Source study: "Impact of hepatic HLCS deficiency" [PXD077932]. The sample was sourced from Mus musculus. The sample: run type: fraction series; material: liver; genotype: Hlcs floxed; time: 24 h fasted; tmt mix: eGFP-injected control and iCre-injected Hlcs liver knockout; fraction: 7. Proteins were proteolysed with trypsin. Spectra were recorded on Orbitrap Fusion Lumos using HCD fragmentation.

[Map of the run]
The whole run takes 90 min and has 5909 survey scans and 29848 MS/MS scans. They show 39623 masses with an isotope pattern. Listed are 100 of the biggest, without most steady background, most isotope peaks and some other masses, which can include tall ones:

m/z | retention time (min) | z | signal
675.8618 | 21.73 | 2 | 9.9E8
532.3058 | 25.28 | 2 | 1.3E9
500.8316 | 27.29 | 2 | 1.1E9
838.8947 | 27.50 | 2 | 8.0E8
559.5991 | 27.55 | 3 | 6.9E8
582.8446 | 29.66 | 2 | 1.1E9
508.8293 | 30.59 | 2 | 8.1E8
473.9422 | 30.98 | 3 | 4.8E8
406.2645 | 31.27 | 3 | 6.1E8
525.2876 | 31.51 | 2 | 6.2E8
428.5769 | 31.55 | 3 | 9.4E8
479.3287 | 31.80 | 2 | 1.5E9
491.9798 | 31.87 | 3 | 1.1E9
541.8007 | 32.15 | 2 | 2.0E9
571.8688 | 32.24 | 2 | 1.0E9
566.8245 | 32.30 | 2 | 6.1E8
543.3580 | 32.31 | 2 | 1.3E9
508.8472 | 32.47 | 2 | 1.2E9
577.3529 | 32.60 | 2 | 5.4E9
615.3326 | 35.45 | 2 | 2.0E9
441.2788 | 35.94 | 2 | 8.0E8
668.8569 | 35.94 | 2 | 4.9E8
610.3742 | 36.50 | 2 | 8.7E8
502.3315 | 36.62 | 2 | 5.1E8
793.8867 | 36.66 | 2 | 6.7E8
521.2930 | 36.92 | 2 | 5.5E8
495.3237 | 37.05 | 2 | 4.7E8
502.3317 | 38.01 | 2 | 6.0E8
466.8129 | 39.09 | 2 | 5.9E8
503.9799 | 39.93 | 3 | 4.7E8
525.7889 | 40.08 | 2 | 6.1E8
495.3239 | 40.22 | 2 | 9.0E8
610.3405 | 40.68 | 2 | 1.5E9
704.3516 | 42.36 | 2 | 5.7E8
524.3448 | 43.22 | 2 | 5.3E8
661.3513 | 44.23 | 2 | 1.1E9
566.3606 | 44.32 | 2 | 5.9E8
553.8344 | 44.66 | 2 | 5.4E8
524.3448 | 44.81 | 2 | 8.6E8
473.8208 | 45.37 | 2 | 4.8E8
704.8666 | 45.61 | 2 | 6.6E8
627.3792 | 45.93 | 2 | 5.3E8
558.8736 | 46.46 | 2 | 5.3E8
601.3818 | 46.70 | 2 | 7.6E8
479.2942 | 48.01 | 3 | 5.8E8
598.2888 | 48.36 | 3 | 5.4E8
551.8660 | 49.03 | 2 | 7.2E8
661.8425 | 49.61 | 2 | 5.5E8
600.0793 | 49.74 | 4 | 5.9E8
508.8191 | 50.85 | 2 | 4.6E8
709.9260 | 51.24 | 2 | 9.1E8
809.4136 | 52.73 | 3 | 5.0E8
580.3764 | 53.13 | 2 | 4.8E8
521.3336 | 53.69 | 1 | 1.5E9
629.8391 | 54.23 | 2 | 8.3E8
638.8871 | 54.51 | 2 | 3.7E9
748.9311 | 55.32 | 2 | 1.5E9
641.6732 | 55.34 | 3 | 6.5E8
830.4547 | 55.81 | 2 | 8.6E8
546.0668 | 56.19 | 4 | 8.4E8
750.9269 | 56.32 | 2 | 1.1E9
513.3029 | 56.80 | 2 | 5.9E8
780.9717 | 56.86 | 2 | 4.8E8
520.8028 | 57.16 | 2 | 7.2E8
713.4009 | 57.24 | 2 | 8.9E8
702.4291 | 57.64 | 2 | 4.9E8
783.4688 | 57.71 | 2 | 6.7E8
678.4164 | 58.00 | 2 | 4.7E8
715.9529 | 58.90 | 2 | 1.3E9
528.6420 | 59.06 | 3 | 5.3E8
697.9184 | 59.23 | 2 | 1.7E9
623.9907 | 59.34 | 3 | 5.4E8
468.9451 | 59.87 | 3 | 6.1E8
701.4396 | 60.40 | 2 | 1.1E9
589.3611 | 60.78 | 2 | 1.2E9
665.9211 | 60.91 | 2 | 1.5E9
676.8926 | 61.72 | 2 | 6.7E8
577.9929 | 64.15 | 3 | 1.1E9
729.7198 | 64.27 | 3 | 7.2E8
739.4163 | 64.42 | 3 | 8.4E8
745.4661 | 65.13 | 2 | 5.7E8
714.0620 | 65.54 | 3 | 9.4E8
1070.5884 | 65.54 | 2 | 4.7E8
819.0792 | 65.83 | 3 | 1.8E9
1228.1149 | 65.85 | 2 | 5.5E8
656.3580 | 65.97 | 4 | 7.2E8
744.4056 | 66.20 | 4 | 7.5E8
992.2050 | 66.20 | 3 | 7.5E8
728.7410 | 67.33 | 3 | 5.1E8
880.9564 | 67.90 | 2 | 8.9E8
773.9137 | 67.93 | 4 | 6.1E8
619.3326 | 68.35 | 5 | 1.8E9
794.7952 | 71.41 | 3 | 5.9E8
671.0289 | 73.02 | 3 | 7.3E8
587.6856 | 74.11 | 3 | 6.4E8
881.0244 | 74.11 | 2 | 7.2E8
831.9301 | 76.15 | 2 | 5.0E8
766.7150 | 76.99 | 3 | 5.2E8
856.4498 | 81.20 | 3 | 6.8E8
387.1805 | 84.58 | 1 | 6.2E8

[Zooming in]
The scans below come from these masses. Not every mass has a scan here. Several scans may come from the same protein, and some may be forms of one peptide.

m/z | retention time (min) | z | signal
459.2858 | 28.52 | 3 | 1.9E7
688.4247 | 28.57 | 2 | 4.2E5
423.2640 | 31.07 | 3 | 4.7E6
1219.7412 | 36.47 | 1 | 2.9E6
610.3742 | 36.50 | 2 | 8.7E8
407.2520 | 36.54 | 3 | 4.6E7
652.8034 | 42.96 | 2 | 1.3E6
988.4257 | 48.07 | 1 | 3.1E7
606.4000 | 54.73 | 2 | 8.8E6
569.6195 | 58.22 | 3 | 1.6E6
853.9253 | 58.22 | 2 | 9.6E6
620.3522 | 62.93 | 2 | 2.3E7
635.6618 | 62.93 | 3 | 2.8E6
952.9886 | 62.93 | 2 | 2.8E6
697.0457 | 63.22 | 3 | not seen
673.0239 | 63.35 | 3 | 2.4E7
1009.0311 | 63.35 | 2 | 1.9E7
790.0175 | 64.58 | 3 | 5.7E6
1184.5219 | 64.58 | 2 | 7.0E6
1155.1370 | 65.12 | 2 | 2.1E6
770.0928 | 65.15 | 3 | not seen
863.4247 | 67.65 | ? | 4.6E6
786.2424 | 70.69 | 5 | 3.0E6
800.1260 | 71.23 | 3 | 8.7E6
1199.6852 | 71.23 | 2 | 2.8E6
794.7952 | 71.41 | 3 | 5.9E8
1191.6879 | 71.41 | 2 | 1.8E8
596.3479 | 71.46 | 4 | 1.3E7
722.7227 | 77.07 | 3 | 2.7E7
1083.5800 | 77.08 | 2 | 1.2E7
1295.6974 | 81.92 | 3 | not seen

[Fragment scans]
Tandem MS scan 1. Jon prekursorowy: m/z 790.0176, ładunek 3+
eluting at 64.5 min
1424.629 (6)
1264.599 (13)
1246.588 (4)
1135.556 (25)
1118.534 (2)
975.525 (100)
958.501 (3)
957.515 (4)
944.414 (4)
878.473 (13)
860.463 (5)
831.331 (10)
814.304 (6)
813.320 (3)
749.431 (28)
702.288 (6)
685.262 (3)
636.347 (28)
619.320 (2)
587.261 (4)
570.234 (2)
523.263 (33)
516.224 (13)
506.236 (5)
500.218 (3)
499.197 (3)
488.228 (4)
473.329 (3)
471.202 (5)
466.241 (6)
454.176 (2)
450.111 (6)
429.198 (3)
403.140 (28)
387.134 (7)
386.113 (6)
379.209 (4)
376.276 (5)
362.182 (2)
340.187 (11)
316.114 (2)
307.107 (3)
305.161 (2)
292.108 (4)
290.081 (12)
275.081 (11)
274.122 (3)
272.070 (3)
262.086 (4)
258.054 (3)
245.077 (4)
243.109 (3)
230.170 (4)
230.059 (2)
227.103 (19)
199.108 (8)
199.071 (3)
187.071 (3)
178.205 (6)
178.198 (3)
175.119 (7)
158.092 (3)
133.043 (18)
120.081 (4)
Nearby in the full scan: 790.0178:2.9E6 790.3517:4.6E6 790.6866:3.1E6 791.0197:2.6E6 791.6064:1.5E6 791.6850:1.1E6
Peptide: C[Carbamidomethyl]NQIADELC[Carbamidomethyl]EC[Carbamidomethyl]PELLGSGFR
Estimated probability: 99%
From: Glutamate--cysteine ligase catalytic subunit (Gclc, P97494)
Peak identities:
975.525 → y9
523.263 → y5
403.140 → b3
749.431 → y7
636.347 → y6
1135.556 → y10
227.103 → int(PE)
133.043 → a1
878.473 → y8
1264.599 → y11
516.224 → b4
290.081 → int(C[Carbamidomethyl]E)
275.081 → b2
340.187 → int(PEL)
831.331 → b7
199.108 → int(PE-CO)
175.119 → y1
387.134 → int(EC[Carbamidomethyl]P)
386.113 → b3-NH3
814.304 → b7-NH3
1424.629 → y12
450.111 → int(C[Carbamidomethyl]EC[Carbamidomethyl])
702.288 → b6
466.241 → y4
506.236 → y5-NH3
860.463 → y8-H2O
120.081 → F immonium
245.077 → int(DE)
379.209 → y3
488.228 → a4
262.086 → int(C[Carbamidomethyl]E-CO)
1246.588 → y11-H2O
587.261 → b5
944.414 → b8
957.515 → y9-H2O
499.197 → b4-NH3
958.501 → y9-NH3
258.054 → b2-NH3
158.092 → y1-NH3
272.070 → int(C[Carbamidomethyl]E-H2O)
187.071 → int(AD)
243.109 → int(NQ)
685.262 → b6-NH3
274.122 → int(LC[Carbamidomethyl])
500.218 → int(C[Carbamidomethyl]PEL)
429.198 → int(IADE)
813.320 → b7-H2O
570.234 → b5-NH3
316.114 → int(ADE)
305.161 → y2-NH3
619.320 → y6-NH3
1118.534 → y10-NH3
362.182 → y3-NH3

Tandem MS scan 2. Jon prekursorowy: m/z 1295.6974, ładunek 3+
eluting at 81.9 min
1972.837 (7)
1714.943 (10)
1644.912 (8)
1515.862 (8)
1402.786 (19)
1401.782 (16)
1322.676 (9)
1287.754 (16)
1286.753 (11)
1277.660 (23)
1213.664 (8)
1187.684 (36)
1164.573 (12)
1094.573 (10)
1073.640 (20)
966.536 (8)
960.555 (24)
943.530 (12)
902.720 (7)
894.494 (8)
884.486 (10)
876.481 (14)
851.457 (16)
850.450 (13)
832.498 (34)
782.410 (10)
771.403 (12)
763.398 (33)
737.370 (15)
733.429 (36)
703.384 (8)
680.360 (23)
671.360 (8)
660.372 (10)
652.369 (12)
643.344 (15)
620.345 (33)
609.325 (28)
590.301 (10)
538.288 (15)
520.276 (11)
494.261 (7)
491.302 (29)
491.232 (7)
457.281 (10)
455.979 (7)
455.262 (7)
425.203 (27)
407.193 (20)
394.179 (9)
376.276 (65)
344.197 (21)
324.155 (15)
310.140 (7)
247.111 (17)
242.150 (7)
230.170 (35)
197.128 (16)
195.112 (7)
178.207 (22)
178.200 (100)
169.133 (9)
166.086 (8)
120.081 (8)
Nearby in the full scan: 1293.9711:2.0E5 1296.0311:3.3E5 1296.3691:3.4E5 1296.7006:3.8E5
Peptide: VM[Oxidation]FPVFLGEQIPPETLAATLAELDVNLQVLEDK[TMT6plex]
Estimated probability: 99%
From: Glutathione S-transferase theta-1 (Gstt1, Q64471)
Peak identities:
376.276 → y1
733.429 → y4
1187.684 → y8
230.170 → cleaved tag
832.498 → y5
620.345 → y3
491.302 → y2
609.325 → int(PPETLA)
425.203 → int(PPET)
960.555 → y6
1277.660 → b11
344.197 → int(FPV)
1073.640 → y7
1402.786 → y10 M+1
247.111 → b2
197.128 → int(PV)
1287.754 → y9 M+1
1401.782 → y10
643.344 → int(PVFLGE)
324.155 → int(PPE)
538.288 → int(PPETL)
737.370 → b6
850.450 → b7
943.530 → y6-NH3
1164.573 → b10
1286.753 → y9
457.281 → int(PVFL)
1714.943 → y13
590.301 → b5
169.133 → int(PV-CO)
394.179 → b3
120.081 → F immonium
1213.664 → y31^3+
491.232 → b4
195.112 → int(PP)
455.262 → int(VNLQ)
242.150 → int(QI)

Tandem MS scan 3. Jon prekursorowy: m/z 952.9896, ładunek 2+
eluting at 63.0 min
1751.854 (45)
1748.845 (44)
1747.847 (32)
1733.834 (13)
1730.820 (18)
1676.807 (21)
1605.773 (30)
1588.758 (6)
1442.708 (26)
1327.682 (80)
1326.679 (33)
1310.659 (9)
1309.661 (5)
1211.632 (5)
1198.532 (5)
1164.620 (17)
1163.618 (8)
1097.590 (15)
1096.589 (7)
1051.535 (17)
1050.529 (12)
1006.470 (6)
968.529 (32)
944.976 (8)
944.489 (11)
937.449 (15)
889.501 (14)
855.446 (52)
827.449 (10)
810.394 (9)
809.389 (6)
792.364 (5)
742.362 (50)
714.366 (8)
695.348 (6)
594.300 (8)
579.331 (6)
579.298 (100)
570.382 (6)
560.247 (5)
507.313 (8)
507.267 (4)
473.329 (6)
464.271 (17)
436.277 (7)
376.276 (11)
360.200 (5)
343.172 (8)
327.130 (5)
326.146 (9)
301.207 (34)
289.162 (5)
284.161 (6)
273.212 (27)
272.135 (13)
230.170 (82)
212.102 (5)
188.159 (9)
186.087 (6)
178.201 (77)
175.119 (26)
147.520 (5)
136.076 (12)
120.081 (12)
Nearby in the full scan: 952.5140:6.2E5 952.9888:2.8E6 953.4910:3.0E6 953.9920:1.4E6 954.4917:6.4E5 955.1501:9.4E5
Peptide: [TMT6plex]-AYDYLIQNTSFANR
Estimated probability: 99%
From: Tripeptidyl-peptidase 2 (Tpp2, Q64514)
Peak identities:
579.298 → b3
230.170 → cleaved tag
855.446 → b5
742.362 → b4
301.207 → b1
1326.679 → y11
968.529 → b6
273.212 → a1
175.119 → y1
464.271 → b2
937.449 → y8
272.135 → y2-NH3
136.076 → Y immonium
1050.529 → y9
120.081 → F immonium
827.449 → a5
714.366 → a4
594.300 → y5
1163.618 → y10
343.172 → y3-NH3
1096.589 → b7
436.277 → a2
186.087 → int(AN)
695.348 → y6
809.389 → y7
289.162 → y2
792.364 → y7-NH3
360.200 → y3
1309.661 → y11-NH3
507.267 → y4

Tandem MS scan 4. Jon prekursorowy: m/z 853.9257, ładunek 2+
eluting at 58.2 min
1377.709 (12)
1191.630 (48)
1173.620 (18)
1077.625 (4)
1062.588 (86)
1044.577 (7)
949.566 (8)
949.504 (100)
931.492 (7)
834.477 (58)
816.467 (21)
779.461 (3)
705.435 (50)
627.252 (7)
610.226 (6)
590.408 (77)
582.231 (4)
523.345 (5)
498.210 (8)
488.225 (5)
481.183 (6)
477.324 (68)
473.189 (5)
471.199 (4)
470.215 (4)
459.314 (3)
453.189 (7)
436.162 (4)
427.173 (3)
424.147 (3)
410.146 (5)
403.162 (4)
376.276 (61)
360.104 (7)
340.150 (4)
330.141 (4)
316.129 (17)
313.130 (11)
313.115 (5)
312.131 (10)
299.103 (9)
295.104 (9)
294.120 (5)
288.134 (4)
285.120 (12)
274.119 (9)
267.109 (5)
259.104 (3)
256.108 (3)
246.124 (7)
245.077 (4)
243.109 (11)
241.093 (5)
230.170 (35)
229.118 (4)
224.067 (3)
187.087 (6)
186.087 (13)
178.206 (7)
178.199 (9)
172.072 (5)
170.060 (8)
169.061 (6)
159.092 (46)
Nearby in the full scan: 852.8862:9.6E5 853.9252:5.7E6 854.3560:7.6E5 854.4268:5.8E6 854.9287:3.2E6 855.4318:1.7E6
Peptide: ANGSWELDEDLTK[TMT6plex]
Estimated probability: 99%
From: von Willebrand factor A domain-containing protein 5A (Vwa5a, Q99KC8)
Peak identities:
949.504 → y6
1062.588 → y7
590.408 → y3
477.324 → y2
376.276 → y1
834.477 → y5
705.435 → y4
1191.630 → y8
159.092 → W immonium
230.170 → cleaved tag
816.467 → y5-H2O
1173.620 → y8-H2O
316.129 → int(WE)
186.087 → b2
1377.709 → y9
243.109 → b3
312.131 → b4-H2O
274.119 → int(SW)
498.210 → b5-H2O
627.252 → b6-H2O
931.492 → y6-H2O
246.124 → int(SW-CO)
1044.577 → y7-H2O
360.104 → int(DED)
169.061 → b2-NH3
313.115 → b4-NH3
473.189 → int(LDED)
241.093 → int(NGS-H2O)
172.072 → int(NG)
288.134 → int(WE-CO)
330.141 → b4
403.162 → int(SWE)
229.118 → int(LD)
245.077 → int(DE)
459.314 → y2-H2O
256.108 → int(SW-H2O)
259.104 → int(NGS)

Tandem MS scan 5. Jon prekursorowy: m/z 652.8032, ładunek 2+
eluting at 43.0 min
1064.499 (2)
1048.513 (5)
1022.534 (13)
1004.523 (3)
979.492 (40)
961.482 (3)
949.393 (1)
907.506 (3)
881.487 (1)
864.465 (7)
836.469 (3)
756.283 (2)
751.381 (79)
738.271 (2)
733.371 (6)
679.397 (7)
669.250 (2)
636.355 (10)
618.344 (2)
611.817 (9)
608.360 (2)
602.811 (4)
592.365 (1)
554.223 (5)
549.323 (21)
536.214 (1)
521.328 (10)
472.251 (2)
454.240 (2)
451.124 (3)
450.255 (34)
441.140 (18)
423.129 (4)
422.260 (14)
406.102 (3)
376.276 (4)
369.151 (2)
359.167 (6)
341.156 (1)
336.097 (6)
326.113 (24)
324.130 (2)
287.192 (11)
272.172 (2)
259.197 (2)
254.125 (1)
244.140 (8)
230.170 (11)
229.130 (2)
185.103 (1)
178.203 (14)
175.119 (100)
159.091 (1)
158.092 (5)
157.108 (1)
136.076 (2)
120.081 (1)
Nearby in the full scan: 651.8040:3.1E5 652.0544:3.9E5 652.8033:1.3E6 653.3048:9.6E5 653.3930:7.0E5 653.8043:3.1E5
Peptide: [TMT6plex]-GYVSDIDC[Trioxidation]R
Estimated probability: 90%
From: Glutamate--cysteine ligase catalytic subunit (Gclc, P97494)
Peak identities:
175.119 → y1
751.381 → b5
979.492 → b7
450.255 → b2
326.113 → y2
549.323 → b3
441.140 → y3
422.260 → a2
287.192 → b1
230.170 → cleaved tag
521.328 → a3
636.355 → b4
864.465 → b6
733.371 → b5-H2O
554.223 → y4
158.092 → y1-NH3
423.129 → y3-H2O
836.469 → a6
961.482 → b7-H2O
738.271 → y6-H2O
608.360 → a4
618.344 → b4-H2O
259.197 → a1
756.283 → y6
136.076 → Y immonium
669.250 → y5
157.108 → y1-H2O
536.214 → y4-H2O

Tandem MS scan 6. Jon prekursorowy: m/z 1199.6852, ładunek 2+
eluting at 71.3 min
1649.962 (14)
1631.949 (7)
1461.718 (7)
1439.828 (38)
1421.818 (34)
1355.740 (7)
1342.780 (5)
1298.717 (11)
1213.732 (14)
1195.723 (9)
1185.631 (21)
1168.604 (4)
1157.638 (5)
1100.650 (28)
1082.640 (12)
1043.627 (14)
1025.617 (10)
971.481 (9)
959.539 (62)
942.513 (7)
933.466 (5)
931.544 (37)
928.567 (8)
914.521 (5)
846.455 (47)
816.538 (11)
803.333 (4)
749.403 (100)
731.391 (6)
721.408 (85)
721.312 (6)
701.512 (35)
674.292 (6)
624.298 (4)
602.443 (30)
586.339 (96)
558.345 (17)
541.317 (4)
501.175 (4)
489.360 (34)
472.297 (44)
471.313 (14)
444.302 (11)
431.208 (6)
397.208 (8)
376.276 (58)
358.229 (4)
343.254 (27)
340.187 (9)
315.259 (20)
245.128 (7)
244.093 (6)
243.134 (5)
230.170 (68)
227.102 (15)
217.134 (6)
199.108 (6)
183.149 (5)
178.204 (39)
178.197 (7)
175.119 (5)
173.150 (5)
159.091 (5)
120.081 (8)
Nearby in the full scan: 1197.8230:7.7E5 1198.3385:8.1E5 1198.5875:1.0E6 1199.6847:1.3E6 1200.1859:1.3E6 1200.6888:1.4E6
Peptide: [TMT6plex]-LENYPIPELGP[Oxidation]NDVLLK[TMT6plex]
Estimated probability: 70%
From: Sorbitol dehydrogenase (Sord, Q64442), if the peptide is right
Peak identities:
749.403 → b4
586.339 → b3
721.408 → a4
230.170 → cleaved tag
959.539 → b6
376.276 → y1
846.455 → b5
472.297 → b2
1439.828 → y11
931.544 → a6
701.512 → y4
1421.818 → y11-H2O
489.360 → y2
602.443 → y3
1100.650 → y8
343.254 → b1
1185.631 → b8
315.259 → a1
558.345 → a3
227.102 → int(PE)
1649.962 → y13
1213.732 → y9
1043.627 → y7
1082.640 → y8-H2O
816.538 → y5
1298.717 → b9
444.302 → a2
1025.617 → y7-H2O
340.187 → int(IPE)
1195.723 → y9-H2O
397.208 → int(PELG)
942.513 → b6-NH3
1355.740 → b10
1631.949 → y13-H2O
244.093 → int(EN)
199.108 → int(PE-CO)
731.391 → b4-H2O
243.134 → int(EL)
1157.638 → a8
1342.780 → y10
1168.604 → b8-NH3
624.298 → int(PELGP[Oxidation]N)

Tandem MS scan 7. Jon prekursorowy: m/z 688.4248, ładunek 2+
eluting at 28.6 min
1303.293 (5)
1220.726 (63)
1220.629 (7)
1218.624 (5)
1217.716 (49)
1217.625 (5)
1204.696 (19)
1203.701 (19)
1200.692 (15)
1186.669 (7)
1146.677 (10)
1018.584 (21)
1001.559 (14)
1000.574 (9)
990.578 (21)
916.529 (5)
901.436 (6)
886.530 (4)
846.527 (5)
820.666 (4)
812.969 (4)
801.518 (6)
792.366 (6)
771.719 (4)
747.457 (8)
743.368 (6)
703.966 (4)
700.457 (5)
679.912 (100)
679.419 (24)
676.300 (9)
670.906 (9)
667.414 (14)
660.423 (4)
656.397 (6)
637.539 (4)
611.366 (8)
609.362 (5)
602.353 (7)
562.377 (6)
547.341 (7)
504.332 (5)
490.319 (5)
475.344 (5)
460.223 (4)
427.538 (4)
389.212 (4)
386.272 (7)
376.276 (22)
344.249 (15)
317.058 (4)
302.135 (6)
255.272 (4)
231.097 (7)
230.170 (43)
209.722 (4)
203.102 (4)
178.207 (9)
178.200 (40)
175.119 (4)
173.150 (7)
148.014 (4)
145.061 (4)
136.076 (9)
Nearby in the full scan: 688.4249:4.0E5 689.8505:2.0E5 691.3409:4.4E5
Peptide: [TMT6plex]-RGSVSLGNK[TMT6plex]
Estimated probability: 99%
From: Sorbitol dehydrogenase (Sord, Q64442)
Peak identities:
679.912 → p-NH3^2+
230.170 → cleaved tag
679.419 → p-H2O^2+
376.276 → y1
990.578 → y8
1000.574 → b8
747.457 → y5
547.341 → y3
386.272 → b1
916.529 → y7-NH3
846.527 → y6
490.319 → y2
660.423 → y4
886.530 → b7

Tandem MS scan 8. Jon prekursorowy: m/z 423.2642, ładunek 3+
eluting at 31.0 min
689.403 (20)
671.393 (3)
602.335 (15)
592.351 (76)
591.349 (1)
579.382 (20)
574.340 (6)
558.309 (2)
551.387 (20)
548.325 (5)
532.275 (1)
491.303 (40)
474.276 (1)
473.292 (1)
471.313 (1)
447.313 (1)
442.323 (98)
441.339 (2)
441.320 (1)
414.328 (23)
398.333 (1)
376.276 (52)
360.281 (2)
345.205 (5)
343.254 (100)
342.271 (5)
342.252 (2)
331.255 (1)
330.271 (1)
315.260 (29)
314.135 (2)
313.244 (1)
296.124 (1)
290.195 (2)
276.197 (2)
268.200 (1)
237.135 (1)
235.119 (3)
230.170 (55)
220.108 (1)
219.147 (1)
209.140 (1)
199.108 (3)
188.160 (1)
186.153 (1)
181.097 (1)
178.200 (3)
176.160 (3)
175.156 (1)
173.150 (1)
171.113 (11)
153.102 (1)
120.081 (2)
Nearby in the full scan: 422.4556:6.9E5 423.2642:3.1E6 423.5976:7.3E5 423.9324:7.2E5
Peptide: [TMT6plex]-LVHPTDK[TMT6plex]
Estimated probability: 99%
From: Cytoplasmic FMR1-interacting protein 1 (Cyfip1, Q7TMB8) (or a close relative)
Peak identities:
343.254 → b1
442.323 → b2
592.351 → y3
230.170 → cleaved tag
376.276 → y1
491.303 → y2
315.260 → a1
414.328 → a2
551.387 → a3
579.382 → b3
689.403 → y4
171.113 → int(PT-CO)
574.340 → y3-H2O
345.205 → y4^2+
235.119 → int(HP)
199.108 → int(PT)
671.393 → y4-H2O
290.195 → b3^2+
314.135 → int(PTD)
209.140 → int(VH-CO)
473.292 → y2-H2O
296.124 → int(PTD-H2O)
181.097 → int(PT-H2O)
474.276 → y2-NH3
237.135 → int(VH)

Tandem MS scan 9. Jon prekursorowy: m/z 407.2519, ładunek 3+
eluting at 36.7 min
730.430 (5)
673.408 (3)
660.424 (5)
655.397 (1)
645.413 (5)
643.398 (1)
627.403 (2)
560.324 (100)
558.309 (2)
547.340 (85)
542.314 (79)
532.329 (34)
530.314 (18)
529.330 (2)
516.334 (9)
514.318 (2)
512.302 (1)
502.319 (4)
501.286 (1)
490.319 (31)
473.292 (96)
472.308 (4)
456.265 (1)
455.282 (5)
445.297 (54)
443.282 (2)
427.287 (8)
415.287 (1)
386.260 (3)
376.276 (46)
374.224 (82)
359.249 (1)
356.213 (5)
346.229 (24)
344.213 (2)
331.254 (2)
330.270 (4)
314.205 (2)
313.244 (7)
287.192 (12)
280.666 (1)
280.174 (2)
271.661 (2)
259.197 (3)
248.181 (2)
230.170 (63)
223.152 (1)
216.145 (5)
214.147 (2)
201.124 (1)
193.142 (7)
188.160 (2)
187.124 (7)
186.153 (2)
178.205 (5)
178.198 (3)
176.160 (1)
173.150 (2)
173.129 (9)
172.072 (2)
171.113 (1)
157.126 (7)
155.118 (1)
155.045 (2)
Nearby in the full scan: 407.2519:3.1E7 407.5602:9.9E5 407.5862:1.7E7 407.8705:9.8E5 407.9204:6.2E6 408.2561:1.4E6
Compared with scan 7, this peptide measures about 156.10 Da lighter. Recurring here: scan 7's y1, y2, y3 and y4. Moved by the same mass: that scan's b7 to 730.430 (b6 here).
Peptide: [TMT6plex]-GSVSLGNK[TMT6plex]
Estimated probability: 99%
From: Sorbitol dehydrogenase (Sord, Q64442)
Peak identities:
560.324 → b4
473.292 → b3
547.340 → y3
374.224 → b2
542.314 → b4-H2O
230.170 → cleaved tag
445.297 → a3
376.276 → y1
532.329 → a4
490.319 → y2
346.229 → a2
530.314 → y3-NH3
287.192 → b1
173.129 → int(SL-CO)
356.213 → b2-H2O
455.282 → b3-H2O
645.413 → a5
660.424 → y4
730.430 → b6
472.308 → y2-H2O
673.408 → b5
259.197 → a1
529.330 → y3-H2O
172.072 → int(GN)
171.113 → int(LG)
201.124 → int(SL)
655.397 → b5-H2O
643.398 → y4-NH3
359.249 → y1-NH3

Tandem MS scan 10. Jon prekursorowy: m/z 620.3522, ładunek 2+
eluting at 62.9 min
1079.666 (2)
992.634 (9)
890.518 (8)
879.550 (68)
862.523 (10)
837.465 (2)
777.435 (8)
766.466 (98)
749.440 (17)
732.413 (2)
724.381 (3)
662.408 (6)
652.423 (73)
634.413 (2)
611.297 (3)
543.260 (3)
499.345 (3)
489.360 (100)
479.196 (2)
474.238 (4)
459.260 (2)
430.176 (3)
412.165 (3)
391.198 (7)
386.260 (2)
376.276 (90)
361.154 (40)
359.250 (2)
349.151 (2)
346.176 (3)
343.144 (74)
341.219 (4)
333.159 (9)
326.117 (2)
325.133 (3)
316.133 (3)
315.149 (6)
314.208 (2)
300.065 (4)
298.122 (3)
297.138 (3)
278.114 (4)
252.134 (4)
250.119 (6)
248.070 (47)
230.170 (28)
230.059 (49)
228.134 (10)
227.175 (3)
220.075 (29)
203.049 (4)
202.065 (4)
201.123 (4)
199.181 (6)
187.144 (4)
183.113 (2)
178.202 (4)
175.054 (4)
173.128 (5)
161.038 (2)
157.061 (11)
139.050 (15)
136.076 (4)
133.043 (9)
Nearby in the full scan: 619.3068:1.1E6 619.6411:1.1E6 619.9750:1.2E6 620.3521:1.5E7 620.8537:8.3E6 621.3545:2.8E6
Peptide: C[Carbamidomethyl]SILNYLK[TMT6plex]
Estimated probability: 99%
From: Glutamate--cysteine ligase catalytic subunit (Gclc, P97494)
Peak identities:
489.360 → y2
766.466 → y4
376.276 → y1
343.144 → b3-H2O
652.423 → y3
879.550 → y5
230.059 → b2-H2O
248.070 → b2
361.154 → b3
220.075 → a2
230.170 → cleaved tag
749.440 → y4-NH3
862.523 → y5-NH3
228.134 → int(LN)
133.043 → a1
992.634 → y6
333.159 → a3
391.198 → int(LNY)
250.119 → int(NY-CO)
199.181 → int(IL-CO)
173.128 → int(SI-CO)
136.076 → Y immonium
201.123 → int(SI)
474.238 → b4
278.114 → int(NY)
341.219 → int(ILN)
227.175 → int(IL)
359.250 → y1-NH3
634.413 → y3-H2O
1079.666 → y7
183.113 → int(SI-H2O)
314.208 → int(SIL)

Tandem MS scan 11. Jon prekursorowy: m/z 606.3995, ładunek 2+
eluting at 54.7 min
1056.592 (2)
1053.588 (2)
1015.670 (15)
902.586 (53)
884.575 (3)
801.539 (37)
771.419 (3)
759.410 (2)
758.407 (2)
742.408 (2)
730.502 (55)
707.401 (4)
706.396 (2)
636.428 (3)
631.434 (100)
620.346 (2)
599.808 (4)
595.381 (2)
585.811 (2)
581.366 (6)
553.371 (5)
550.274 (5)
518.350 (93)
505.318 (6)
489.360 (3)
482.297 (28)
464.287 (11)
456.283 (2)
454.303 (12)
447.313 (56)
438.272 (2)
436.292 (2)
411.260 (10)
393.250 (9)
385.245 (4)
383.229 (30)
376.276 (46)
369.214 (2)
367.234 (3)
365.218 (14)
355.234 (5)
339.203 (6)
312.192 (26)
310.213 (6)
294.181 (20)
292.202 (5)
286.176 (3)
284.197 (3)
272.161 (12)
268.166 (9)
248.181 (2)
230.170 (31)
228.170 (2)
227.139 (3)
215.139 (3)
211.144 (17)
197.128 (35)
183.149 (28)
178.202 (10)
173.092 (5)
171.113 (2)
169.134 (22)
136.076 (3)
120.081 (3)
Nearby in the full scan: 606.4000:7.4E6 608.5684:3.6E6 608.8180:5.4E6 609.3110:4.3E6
Peptide: VPITAVIAAK[TMT6plex]
Estimated probability: 99%
From: Tripeptidyl-peptidase 2 (Tpp2, Q64514)
Peak identities:
631.434 → y4
518.350 → y3
447.313 → y2
730.502 → y5
902.586 → y7
376.276 → y1
801.539 → y6
197.128 → b2
230.170 → cleaved tag
383.229 → int(PITA)
482.297 → b5
183.149 → int(PI-CO)
312.192 → int(PIT)
169.134 → a2
294.181 → int(PIT-H2O)
211.144 → int(PI)
1015.670 → y8
454.303 → a5
272.161 → int(TAV)
464.287 → b5-H2O
411.260 → b4
268.166 → int(ITA-H2O)
393.250 → b4-H2O
310.213 → b3
581.366 → b6
173.092 → int(TA)
292.202 → b3-H2O
553.371 → a6
355.234 → int(AVIA)
385.245 → int(ITAV)
284.197 → int(AVI)
215.139 → int(IT)
884.575 → y7-H2O
286.176 → int(ITA)
595.381 → int(PITAVI)
171.113 → int(AV)

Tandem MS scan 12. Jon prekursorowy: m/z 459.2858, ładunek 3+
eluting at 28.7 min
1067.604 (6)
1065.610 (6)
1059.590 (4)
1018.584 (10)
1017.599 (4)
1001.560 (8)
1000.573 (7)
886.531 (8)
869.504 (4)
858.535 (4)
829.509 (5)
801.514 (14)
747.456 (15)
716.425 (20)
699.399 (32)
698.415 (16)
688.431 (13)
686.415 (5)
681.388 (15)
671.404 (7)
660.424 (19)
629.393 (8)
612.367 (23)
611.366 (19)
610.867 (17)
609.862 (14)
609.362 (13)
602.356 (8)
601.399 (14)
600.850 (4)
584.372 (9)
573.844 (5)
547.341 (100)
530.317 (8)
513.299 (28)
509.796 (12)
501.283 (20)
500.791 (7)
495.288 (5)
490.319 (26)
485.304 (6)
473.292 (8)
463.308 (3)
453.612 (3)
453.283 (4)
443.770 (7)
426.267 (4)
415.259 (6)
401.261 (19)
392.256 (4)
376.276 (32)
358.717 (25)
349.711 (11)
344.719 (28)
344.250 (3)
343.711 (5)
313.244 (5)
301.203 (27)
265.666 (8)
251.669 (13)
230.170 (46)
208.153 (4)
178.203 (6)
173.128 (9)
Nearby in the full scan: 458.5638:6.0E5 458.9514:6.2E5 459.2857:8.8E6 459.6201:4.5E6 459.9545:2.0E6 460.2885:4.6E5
The same neutral mass as scan 7, at another charge and at about the same time. The peaks in common include scan 7's b7, b8, y1, y2, y3, y4 and y5.
Peptide: [TMT6plex]-RGSVSLGNK[TMT6plex]
Estimated probability: 99%
From: Sorbitol dehydrogenase (Sord, Q64442)
Peak identities:
547.341 → y3
230.170 → cleaved tag
699.399 → b5-NH3
376.276 → y1
513.299 → b3-NH3
490.319 → y2
358.717 → b5^2+
612.367 → b4-NH3
716.425 → b5
660.424 → y4
698.415 → b5-H2O
747.456 → y5
601.399 → a4
801.514 → a6
688.431 → a5
349.711 → b5-H2O^2+
629.393 → b4
265.666 → b3^2+
473.292 → y2-NH3
886.531 → b7
443.770 → b7^2+
1000.573 → b8
500.791 → b8^2+
415.259 → b6^2+
829.509 → b6
453.283 → p-H2O^3+
426.267 → b2-NH3
869.504 → b7-NH3
858.535 → a7
453.612 → p-NH3^3+

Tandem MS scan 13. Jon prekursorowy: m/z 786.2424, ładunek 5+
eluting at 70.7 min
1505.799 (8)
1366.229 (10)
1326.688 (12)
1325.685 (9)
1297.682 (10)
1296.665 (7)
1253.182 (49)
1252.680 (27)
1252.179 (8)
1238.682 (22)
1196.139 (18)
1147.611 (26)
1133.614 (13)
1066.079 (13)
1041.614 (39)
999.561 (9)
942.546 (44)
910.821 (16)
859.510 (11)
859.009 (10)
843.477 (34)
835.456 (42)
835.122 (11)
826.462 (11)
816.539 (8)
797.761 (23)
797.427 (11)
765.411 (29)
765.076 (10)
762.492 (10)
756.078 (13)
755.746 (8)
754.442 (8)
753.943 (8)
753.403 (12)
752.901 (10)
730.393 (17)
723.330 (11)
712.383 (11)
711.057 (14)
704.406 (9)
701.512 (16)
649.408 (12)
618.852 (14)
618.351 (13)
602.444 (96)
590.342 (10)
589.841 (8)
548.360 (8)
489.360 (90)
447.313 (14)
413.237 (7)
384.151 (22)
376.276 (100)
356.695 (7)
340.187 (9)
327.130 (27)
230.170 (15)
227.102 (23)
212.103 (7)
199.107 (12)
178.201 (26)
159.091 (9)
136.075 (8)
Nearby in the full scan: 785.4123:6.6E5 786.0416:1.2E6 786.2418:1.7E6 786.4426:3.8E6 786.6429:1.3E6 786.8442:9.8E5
Peptide: [TMT6plex]-GENLSLVVHGPGDIRLENYPIPELGPNDVLLK[TMT6plex] isolated at M+1
Estimated probability: 60%
Next best: [TMT6plex]-GENLSLVVHGPGDIRLEN[Deamidated]YPIPELGPNDVLLK[TMT6plex] [30%]
From: Sorbitol dehydrogenase (Sord, Q64442)
Peak identities, assuming the first:
376.276 → y1
602.444 → y3
489.360 → y2
1253.182 → b21^2+ M+2
942.546 → b7
835.456 → b21^3+ M+1
1041.614 → b8
843.477 → b6
765.411 → b19^3+ M+1
1252.680 → b21^2+ M+1
327.130 → int(PND)
227.102 → int(PE)
797.761 → b20^3+ M+1
384.151 → int(GPND)
730.393 → b5
701.512 → y4
230.170 → cleaved tag
618.852 → b10^2+ M+1
618.351 → b10^2+
199.107 → int(PE-CO)
753.403 → b13^2+ M+1
835.122 → b21^3+
712.383 → b5-H2O
797.427 → b20^3+
765.076 → b19^3+
752.901 → b13^2+
590.342 → b9^2+ M+1
999.561 → b17-H2O^2+
340.187 → int(IPE)
589.841 → b9^2+
816.539 → y5
1252.179 → b21^2+
136.075 → Y immonium
212.103 → int(PN)

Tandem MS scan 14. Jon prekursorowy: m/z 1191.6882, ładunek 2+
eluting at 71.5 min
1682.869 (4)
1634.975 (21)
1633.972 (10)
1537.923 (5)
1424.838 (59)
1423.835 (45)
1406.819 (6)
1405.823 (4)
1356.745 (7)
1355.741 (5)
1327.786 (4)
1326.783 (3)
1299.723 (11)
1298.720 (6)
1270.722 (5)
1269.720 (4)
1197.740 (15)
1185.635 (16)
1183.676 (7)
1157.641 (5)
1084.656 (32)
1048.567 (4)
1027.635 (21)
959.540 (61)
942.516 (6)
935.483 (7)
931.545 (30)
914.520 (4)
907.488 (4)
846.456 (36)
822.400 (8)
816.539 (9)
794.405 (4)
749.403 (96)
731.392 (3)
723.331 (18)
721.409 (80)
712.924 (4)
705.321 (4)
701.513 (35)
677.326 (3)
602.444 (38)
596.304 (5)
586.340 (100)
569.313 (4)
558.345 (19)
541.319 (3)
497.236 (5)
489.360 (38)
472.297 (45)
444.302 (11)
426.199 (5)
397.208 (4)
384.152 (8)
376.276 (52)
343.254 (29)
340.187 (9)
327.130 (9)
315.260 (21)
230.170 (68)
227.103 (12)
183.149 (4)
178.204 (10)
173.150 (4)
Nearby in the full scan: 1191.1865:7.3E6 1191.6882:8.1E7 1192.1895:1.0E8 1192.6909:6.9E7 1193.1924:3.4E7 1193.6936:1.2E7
Peptide: [TMT6plex]-LENYPIPELGPNDVLLK[TMT6plex]
Estimated probability: 99%
From: Sorbitol dehydrogenase (Sord, Q64442)
Peak identities:
586.340 → b3
749.403 → b4
721.409 → a4
230.170 → cleaved tag
959.540 → b6
1424.838 → y11 M+1
376.276 → y1
472.297 → b2
1423.835 → y11
602.444 → y3
489.360 → y2
846.456 → b5
701.513 → y4
1084.656 → y8
931.545 → a6
343.254 → b1
315.260 → a1
1027.635 → y7
558.345 → a3
1185.635 → b8
1197.740 → y9
227.103 → int(PE)
444.302 → a2
1633.972 → y13
327.130 → int(PND)
340.187 → int(IPE)
816.539 → y5
384.152 → int(GPND)
1356.745 → b10 M+1
1298.720 → b9
1406.819 → y11-NH3
942.516 → b6-NH3
426.199 → int(PNDV)
1355.741 → b10
1270.722 → a9
1157.641 → a8
569.313 → b3-NH3
397.208 → int(PELG)
1405.823 → y11-H2O
1327.786 → y10 M+1
1326.783 → y10
731.392 → b4-H2O

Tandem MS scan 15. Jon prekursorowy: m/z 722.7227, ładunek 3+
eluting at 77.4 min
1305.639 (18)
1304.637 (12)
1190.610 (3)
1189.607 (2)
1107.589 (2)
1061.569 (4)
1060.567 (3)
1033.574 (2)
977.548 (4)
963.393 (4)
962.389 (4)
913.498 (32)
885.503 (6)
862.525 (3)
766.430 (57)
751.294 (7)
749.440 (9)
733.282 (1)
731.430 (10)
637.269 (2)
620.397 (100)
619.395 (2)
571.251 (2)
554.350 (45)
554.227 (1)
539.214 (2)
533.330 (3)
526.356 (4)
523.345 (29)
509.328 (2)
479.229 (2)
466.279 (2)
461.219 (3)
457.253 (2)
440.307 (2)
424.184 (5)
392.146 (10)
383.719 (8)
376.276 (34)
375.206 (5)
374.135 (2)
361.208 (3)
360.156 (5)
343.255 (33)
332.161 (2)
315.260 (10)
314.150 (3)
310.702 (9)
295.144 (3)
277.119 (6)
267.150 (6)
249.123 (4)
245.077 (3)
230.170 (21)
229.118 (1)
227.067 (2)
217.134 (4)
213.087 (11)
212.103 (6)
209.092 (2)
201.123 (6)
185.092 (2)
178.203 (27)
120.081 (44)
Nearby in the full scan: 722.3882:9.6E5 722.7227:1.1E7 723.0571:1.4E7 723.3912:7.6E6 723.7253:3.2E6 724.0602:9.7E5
Peptide: [TMT6plex]-IPNPDFFEDLEPFK[TMT6plex]
Estimated probability: 99%
From: Calnexin (Canx, P35564)
Peak identities:
620.397 → y3
766.430 → b5
554.350 → b3
120.081 → F immonium
376.276 → y1
343.255 → b1
913.498 → b6
523.345 → y2
230.170 → cleaved tag
1305.639 → b9 M+1
1304.637 → b9
213.087 → int(PD)
392.146 → int(FED)
315.260 → a1
731.430 → y4-H2O
749.440 → y4
310.702 → y3^2+
751.294 → int(PDFFED)
277.119 → int(FE)
201.123 → int(DL-CO)
885.503 → a6
212.103 → int(PN)
267.150 → int(FF-CO)
360.156 → int(PDF)
424.184 → int(FFE)
526.356 → a3
249.123 → int(FE-CO)
977.548 → y6
295.144 → int(FF)
1060.567 → b7
245.077 → int(ED)
862.525 → y5
440.307 → b2
571.251 → int(PNPDF)
185.092 → int(PD-CO)
374.135 → int(FED-H2O)
1189.607 → b8
227.067 → int(ED-H2O)
539.214 → int(DFFE)
229.118 → int(DL)

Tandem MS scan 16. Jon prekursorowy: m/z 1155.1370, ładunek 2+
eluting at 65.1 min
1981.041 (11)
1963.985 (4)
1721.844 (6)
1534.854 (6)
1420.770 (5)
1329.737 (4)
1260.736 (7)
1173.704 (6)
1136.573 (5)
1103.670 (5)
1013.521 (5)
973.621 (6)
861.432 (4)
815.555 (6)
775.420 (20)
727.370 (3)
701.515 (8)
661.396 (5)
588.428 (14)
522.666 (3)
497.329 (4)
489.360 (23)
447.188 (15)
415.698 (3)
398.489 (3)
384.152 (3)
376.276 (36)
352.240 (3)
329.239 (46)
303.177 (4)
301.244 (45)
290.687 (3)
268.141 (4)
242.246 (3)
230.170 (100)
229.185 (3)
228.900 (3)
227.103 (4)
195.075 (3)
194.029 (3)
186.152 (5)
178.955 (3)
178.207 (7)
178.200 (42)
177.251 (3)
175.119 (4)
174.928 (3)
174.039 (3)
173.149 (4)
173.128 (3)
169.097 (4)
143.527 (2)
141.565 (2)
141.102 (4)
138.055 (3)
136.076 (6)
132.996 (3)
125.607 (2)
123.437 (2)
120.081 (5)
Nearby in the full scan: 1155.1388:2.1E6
Peptide: [TMT6plex]-VPAYDLC[Carbamidomethyl]SAESANLVLK[TMT6plex] isolated at M+1
Estimated probability: 99%
From: von Willebrand factor A domain-containing protein 5A (Vwa5a, Q99KC8)
Peak identities:
230.170 → cleaved tag
329.239 → b1
301.244 → a1
376.276 → y1
489.360 → y2
775.420 → b5
447.188 → int(PAYD)
588.428 → y3
701.515 → y4
1260.736 → y10
973.621 → y7
136.076 → Y immonium
815.555 → y5
1173.704 → y9
1420.770 → y11
141.102 → int(PA-CO)
497.329 → b3
169.097 → int(PA)

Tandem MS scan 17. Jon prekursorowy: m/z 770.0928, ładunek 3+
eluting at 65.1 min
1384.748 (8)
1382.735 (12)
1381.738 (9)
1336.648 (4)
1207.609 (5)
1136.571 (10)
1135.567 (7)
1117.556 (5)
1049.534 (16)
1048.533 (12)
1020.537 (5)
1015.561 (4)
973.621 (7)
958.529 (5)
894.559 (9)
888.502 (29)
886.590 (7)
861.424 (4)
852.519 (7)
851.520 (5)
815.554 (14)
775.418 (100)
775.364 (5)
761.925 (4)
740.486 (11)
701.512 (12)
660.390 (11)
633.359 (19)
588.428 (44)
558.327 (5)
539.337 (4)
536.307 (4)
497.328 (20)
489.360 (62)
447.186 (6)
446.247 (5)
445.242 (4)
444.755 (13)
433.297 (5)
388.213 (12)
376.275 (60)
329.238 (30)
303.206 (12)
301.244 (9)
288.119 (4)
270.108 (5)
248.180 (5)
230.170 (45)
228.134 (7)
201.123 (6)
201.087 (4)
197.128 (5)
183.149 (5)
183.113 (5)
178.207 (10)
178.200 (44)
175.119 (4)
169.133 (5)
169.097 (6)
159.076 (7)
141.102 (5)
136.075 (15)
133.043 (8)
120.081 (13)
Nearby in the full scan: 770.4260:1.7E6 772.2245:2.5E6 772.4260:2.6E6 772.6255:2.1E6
Peptide: [TMT6plex]-VPAYDLC[Carbamidomethyl]SAESANLVLK[TMT6plex]
Estimated probability: 99%
From: von Willebrand factor A domain-containing protein 5A (Vwa5a, Q99KC8)
Peak identities:
775.418 → b5
489.360 → y2
376.275 → y1
230.170 → cleaved tag
588.428 → y3
329.238 → b1
888.502 → b6
497.328 → b3
136.075 → Y immonium
815.554 → y5
701.512 → y4
1048.533 → b7
660.390 → b4
301.244 → a1
133.043 → C(cam) immonium
159.076 → int(SA)
228.134 → int(NL)
973.621 → y7
886.590 → y6
1135.567 → b8
169.097 → int(PA)
447.186 → int(PAYD)
270.108 → int(SAE-H2O)
141.102 → int(PA-CO)
1117.556 → b8-H2O
1020.537 → a7
201.087 → int(AE)
288.119 → int(SAE)

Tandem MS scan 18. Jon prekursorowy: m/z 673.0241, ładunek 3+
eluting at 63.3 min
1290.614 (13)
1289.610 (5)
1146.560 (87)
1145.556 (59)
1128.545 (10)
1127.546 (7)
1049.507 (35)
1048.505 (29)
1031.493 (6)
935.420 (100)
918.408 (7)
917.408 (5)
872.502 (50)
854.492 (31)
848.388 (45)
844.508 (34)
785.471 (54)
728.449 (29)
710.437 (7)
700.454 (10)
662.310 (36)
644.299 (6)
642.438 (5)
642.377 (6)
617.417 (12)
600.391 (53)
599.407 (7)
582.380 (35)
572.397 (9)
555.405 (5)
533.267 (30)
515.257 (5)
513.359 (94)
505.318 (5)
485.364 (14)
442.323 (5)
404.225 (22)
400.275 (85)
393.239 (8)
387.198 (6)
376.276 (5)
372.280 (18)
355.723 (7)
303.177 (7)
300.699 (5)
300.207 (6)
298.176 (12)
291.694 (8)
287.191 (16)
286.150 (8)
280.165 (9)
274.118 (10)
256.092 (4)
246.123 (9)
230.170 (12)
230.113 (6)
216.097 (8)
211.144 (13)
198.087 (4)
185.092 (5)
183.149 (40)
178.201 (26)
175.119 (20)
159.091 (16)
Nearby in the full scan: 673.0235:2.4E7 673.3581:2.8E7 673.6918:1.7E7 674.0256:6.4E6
Peptide: [TMT6plex]-GLLSQGSPLSWEETQR
Estimated probability: 99%
From: Glutamate--cysteine ligase catalytic subunit (Gclc, P97494)
Peak identities:
935.420 → y7
513.359 → b3
400.275 → b2
1145.556 → y9
785.471 → b6
600.391 → b4
872.502 → b7
848.388 → y6
183.149 → int(PL-CO)
662.310 → y5
582.380 → b4-H2O
1049.507 → y8 M+1
844.508 → a7
854.492 → b7-H2O
533.267 → y4
728.449 → b5
1048.505 → y8
404.225 → y3
175.119 → y1
372.280 → a2
159.091 → W immonium
287.191 → b1
485.364 → a3
211.144 → int(PL)
298.176 → int(SPL)
230.170 → cleaved tag
274.118 → int(SW)
700.454 → a5
1128.545 → y9-H2O M+1
280.165 → int(SPL-H2O)
572.397 → a4
246.123 → int(SW-CO)
286.150 → y2-NH3
216.097 → int(SQ)
303.177 → y2
1127.546 → y9-H2O
710.437 → b5-H2O
230.113 → int(TQ)
387.198 → y3-NH3
644.299 → y5-H2O
1289.610 → y11
917.408 → y7-H2O
515.257 → y4-H2O
185.092 → int(SP)
198.087 → int(SQ-H2O)

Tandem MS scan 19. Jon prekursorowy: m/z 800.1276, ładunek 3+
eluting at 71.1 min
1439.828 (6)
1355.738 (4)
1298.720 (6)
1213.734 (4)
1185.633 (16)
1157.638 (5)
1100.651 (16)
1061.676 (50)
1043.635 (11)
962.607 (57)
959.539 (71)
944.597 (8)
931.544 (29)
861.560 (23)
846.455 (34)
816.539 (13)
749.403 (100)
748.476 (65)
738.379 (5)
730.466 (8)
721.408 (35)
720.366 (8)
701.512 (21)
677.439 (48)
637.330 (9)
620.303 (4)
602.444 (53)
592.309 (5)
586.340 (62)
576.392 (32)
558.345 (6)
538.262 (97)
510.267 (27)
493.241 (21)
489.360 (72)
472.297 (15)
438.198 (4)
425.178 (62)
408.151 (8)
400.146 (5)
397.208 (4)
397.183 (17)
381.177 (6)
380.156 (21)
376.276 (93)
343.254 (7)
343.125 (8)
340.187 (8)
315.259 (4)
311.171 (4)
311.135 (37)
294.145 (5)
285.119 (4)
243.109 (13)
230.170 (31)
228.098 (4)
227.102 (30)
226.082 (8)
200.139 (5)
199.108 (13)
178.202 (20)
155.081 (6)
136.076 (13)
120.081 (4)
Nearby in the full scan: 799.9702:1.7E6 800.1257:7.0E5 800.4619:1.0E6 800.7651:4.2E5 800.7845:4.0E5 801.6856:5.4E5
Relative to scan 14, the neutral mass is about 16.00 Da heavier. Recurring here: scan 14's b8, b9, b10, y1, y2, y3, y4 and y5. Moved by the same mass: scan 14's y7 to 1043.635, y8 to 1100.651, y9 to 1213.734, y11 to 1439.828.
Peptide: [TMT6plex]-LENYPIPELGP[Oxidation]NDVLLK[TMT6plex]
Estimated probability: 75%
From: Sorbitol dehydrogenase (Sord, Q64442), if the peptide is right
Peak identities:
749.403 → b4
376.276 → y1
489.360 → y2
959.539 → b6
586.340 → b3
602.444 → y3
721.408 → a4
846.455 → b5
230.170 → cleaved tag
227.102 → int(PE)
931.544 → a6
701.512 → y4
1100.651 → y8
1185.633 → b8
472.297 → b2
136.076 → Y immonium
199.108 → int(PE-CO)
816.539 → y5
1043.635 → y7
340.187 → int(IPE)
343.125 → int(P[Oxidation]ND)
343.254 → b1
1298.720 → b9
558.345 → a3
1439.828 → y11
1157.638 → a8
400.146 → int(GP[Oxidation]ND)
1355.738 → b10
397.208 → int(PELG)
1213.734 → y9
285.119 → int(GP[Oxidation]N)
315.259 → a1
228.098 → int(P[Oxidation]N)

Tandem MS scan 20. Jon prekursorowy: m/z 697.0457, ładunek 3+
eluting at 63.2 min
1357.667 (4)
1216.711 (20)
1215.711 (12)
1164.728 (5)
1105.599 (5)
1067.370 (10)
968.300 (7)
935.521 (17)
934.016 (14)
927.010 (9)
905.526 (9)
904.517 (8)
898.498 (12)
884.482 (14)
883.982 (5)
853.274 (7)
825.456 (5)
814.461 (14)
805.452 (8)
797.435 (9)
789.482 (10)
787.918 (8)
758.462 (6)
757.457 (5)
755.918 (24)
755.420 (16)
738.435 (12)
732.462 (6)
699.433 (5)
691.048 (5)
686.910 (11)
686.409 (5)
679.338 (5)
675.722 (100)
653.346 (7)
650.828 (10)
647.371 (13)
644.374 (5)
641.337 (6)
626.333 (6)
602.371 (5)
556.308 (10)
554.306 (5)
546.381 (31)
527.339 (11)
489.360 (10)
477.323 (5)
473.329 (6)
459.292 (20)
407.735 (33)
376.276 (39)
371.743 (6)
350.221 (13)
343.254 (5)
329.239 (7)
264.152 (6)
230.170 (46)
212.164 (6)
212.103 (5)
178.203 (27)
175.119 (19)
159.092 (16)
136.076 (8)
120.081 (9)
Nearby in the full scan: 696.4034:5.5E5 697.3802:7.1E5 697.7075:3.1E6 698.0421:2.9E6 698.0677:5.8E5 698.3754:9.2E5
Peptide: [TMT6plex]-RVVDDWANDGWGLK[TMT6plex]
Estimated probability: 99%
From: Calnexin (Canx, P35564)
Peak identities:
230.170 → cleaved tag
376.276 → y1
407.735 → b5^2+
546.381 → y3
159.092 → W immonium
814.461 → b5
350.221 → b4^2+
650.828 → b9^2+
489.360 → y2
789.482 → y5
797.435 → b5-NH3
904.517 → y6
732.462 → y4
699.433 → b4
679.338 → b10^2+
691.048 → p-H2O^3+
1357.667 → b10

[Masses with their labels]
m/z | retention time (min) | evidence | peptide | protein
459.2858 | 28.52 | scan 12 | [TMT6plex]-RGSVSLGNK[TMT6plex] | Sord
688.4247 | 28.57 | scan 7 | [TMT6plex]-RGSVSLGNK[TMT6plex] | Sord
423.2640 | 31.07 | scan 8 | [TMT6plex]-LVHPTDK[TMT6plex] | Cyfip1 (or a close relative)
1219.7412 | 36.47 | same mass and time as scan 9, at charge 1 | [TMT6plex]-GSVSLGNK[TMT6plex] | Sord
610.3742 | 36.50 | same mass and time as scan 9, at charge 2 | [TMT6plex]-GSVSLGNK[TMT6plex] | Sord
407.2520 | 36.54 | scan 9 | [TMT6plex]-GSVSLGNK[TMT6plex] | Sord
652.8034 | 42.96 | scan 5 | [TMT6plex]-GYVSDIDC[Trioxidation]R | Gclc
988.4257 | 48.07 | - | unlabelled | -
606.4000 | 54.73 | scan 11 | VPITAVIAAK[TMT6plex] | Tpp2
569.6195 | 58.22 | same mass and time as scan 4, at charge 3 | ANGSWELDEDLTK[TMT6plex] | Vwa5a
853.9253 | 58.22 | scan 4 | ANGSWELDEDLTK[TMT6plex] | Vwa5a
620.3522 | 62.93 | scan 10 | C[Carbamidomethyl]SILNYLK[TMT6plex] | Gclc
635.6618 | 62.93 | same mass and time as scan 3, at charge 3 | [TMT6plex]-AYDYLIQNTSFANR | Tpp2
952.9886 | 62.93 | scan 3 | [TMT6plex]-AYDYLIQNTSFANR | Tpp2
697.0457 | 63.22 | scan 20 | [TMT6plex]-RVVDDWANDGWGLK[TMT6plex] | Canx
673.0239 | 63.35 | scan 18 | [TMT6plex]-GLLSQGSPLSWEETQR | Gclc
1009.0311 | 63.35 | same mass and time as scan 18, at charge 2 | [TMT6plex]-GLLSQGSPLSWEETQR | Gclc
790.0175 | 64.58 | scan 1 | C[Carbamidomethyl]NQIADELC[Carbamidomethyl]EC[Carbamidomethyl]PELLGSGFR | Gclc
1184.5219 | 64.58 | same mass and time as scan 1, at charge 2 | C[Carbamidomethyl]NQIADELC[Carbamidomethyl]EC[Carbamidomethyl]PELLGSGFR | Gclc
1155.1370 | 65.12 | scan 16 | [TMT6plex]-VPAYDLC[Carbamidomethyl]SAESANLVLK[TMT6plex] isolated at M+1 | Vwa5a
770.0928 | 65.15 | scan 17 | [TMT6plex]-VPAYDLC[Carbamidomethyl]SAESANLVLK[TMT6plex] | Vwa5a
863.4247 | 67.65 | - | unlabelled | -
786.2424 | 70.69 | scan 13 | [TMT6plex]-GENLSLVVHGPGDIRLENYPIPELGPNDVLLK[TMT6plex] isolated at M+1 (uncertain) | Sord
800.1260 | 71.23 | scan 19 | [TMT6plex]-LENYPIPELGP[Oxidation]NDVLLK[TMT6plex] (uncertain) | Sord, if the peptide is right
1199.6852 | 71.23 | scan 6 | [TMT6plex]-LENYPIPELGP[Oxidation]NDVLLK[TMT6plex] (uncertain) | Sord, if the peptide is right
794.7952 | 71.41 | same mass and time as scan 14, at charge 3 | [TMT6plex]-LENYPIPELGPNDVLLK[TMT6plex] | Sord
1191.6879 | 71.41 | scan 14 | [TMT6plex]-LENYPIPELGPNDVLLK[TMT6plex] | Sord
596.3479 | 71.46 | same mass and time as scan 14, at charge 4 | [TMT6plex]-LENYPIPELGPNDVLLK[TMT6plex] | Sord
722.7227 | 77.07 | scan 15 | [TMT6plex]-IPNPDFFEDLEPFK[TMT6plex] | Canx
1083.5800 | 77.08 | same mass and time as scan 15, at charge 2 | [TMT6plex]-IPNPDFFEDLEPFK[TMT6plex] | Canx
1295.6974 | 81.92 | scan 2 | VM[Oxidation]FPVFLGEQIPPETLAATLAELDVNLQVLEDK[TMT6plex] | Gstt1

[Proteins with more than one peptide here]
- Scans 1, 5, 10 and 18: 4 peptides of Glutamate--cysteine ligase catalytic subunit (Gclc, P97494). These scans cover residues 2-17, 288-296, 553-560 and 605-624 of its 637 residues.
- Scans 3 and 11: 2 peptides of Tripeptidyl-peptidase 2 (Tpp2, Q64514). These scans cover residues 507-520 and 629-638 of its 1262 residues.
- Scans 4, 16 and 17: 2 peptides of von Willebrand factor A domain-containing protein 5A (Vwa5a, Q99KC8). These scans cover residues 639-655 and 697-709 of its 793 residues.
- Scans 7, 9, 12, 13 and 14: 4 peptides of Sorbitol dehydrogenase (Sord, Q64442). These scans cover residues 7-38 and 167-175 of its 357 residues. Scans 6 and 19 may belong here too.
- Scans 15 and 20: 2 peptides of Calnexin (Canx, P35564). These scans cover residues 403-416 and 446-459 of its 591 residues.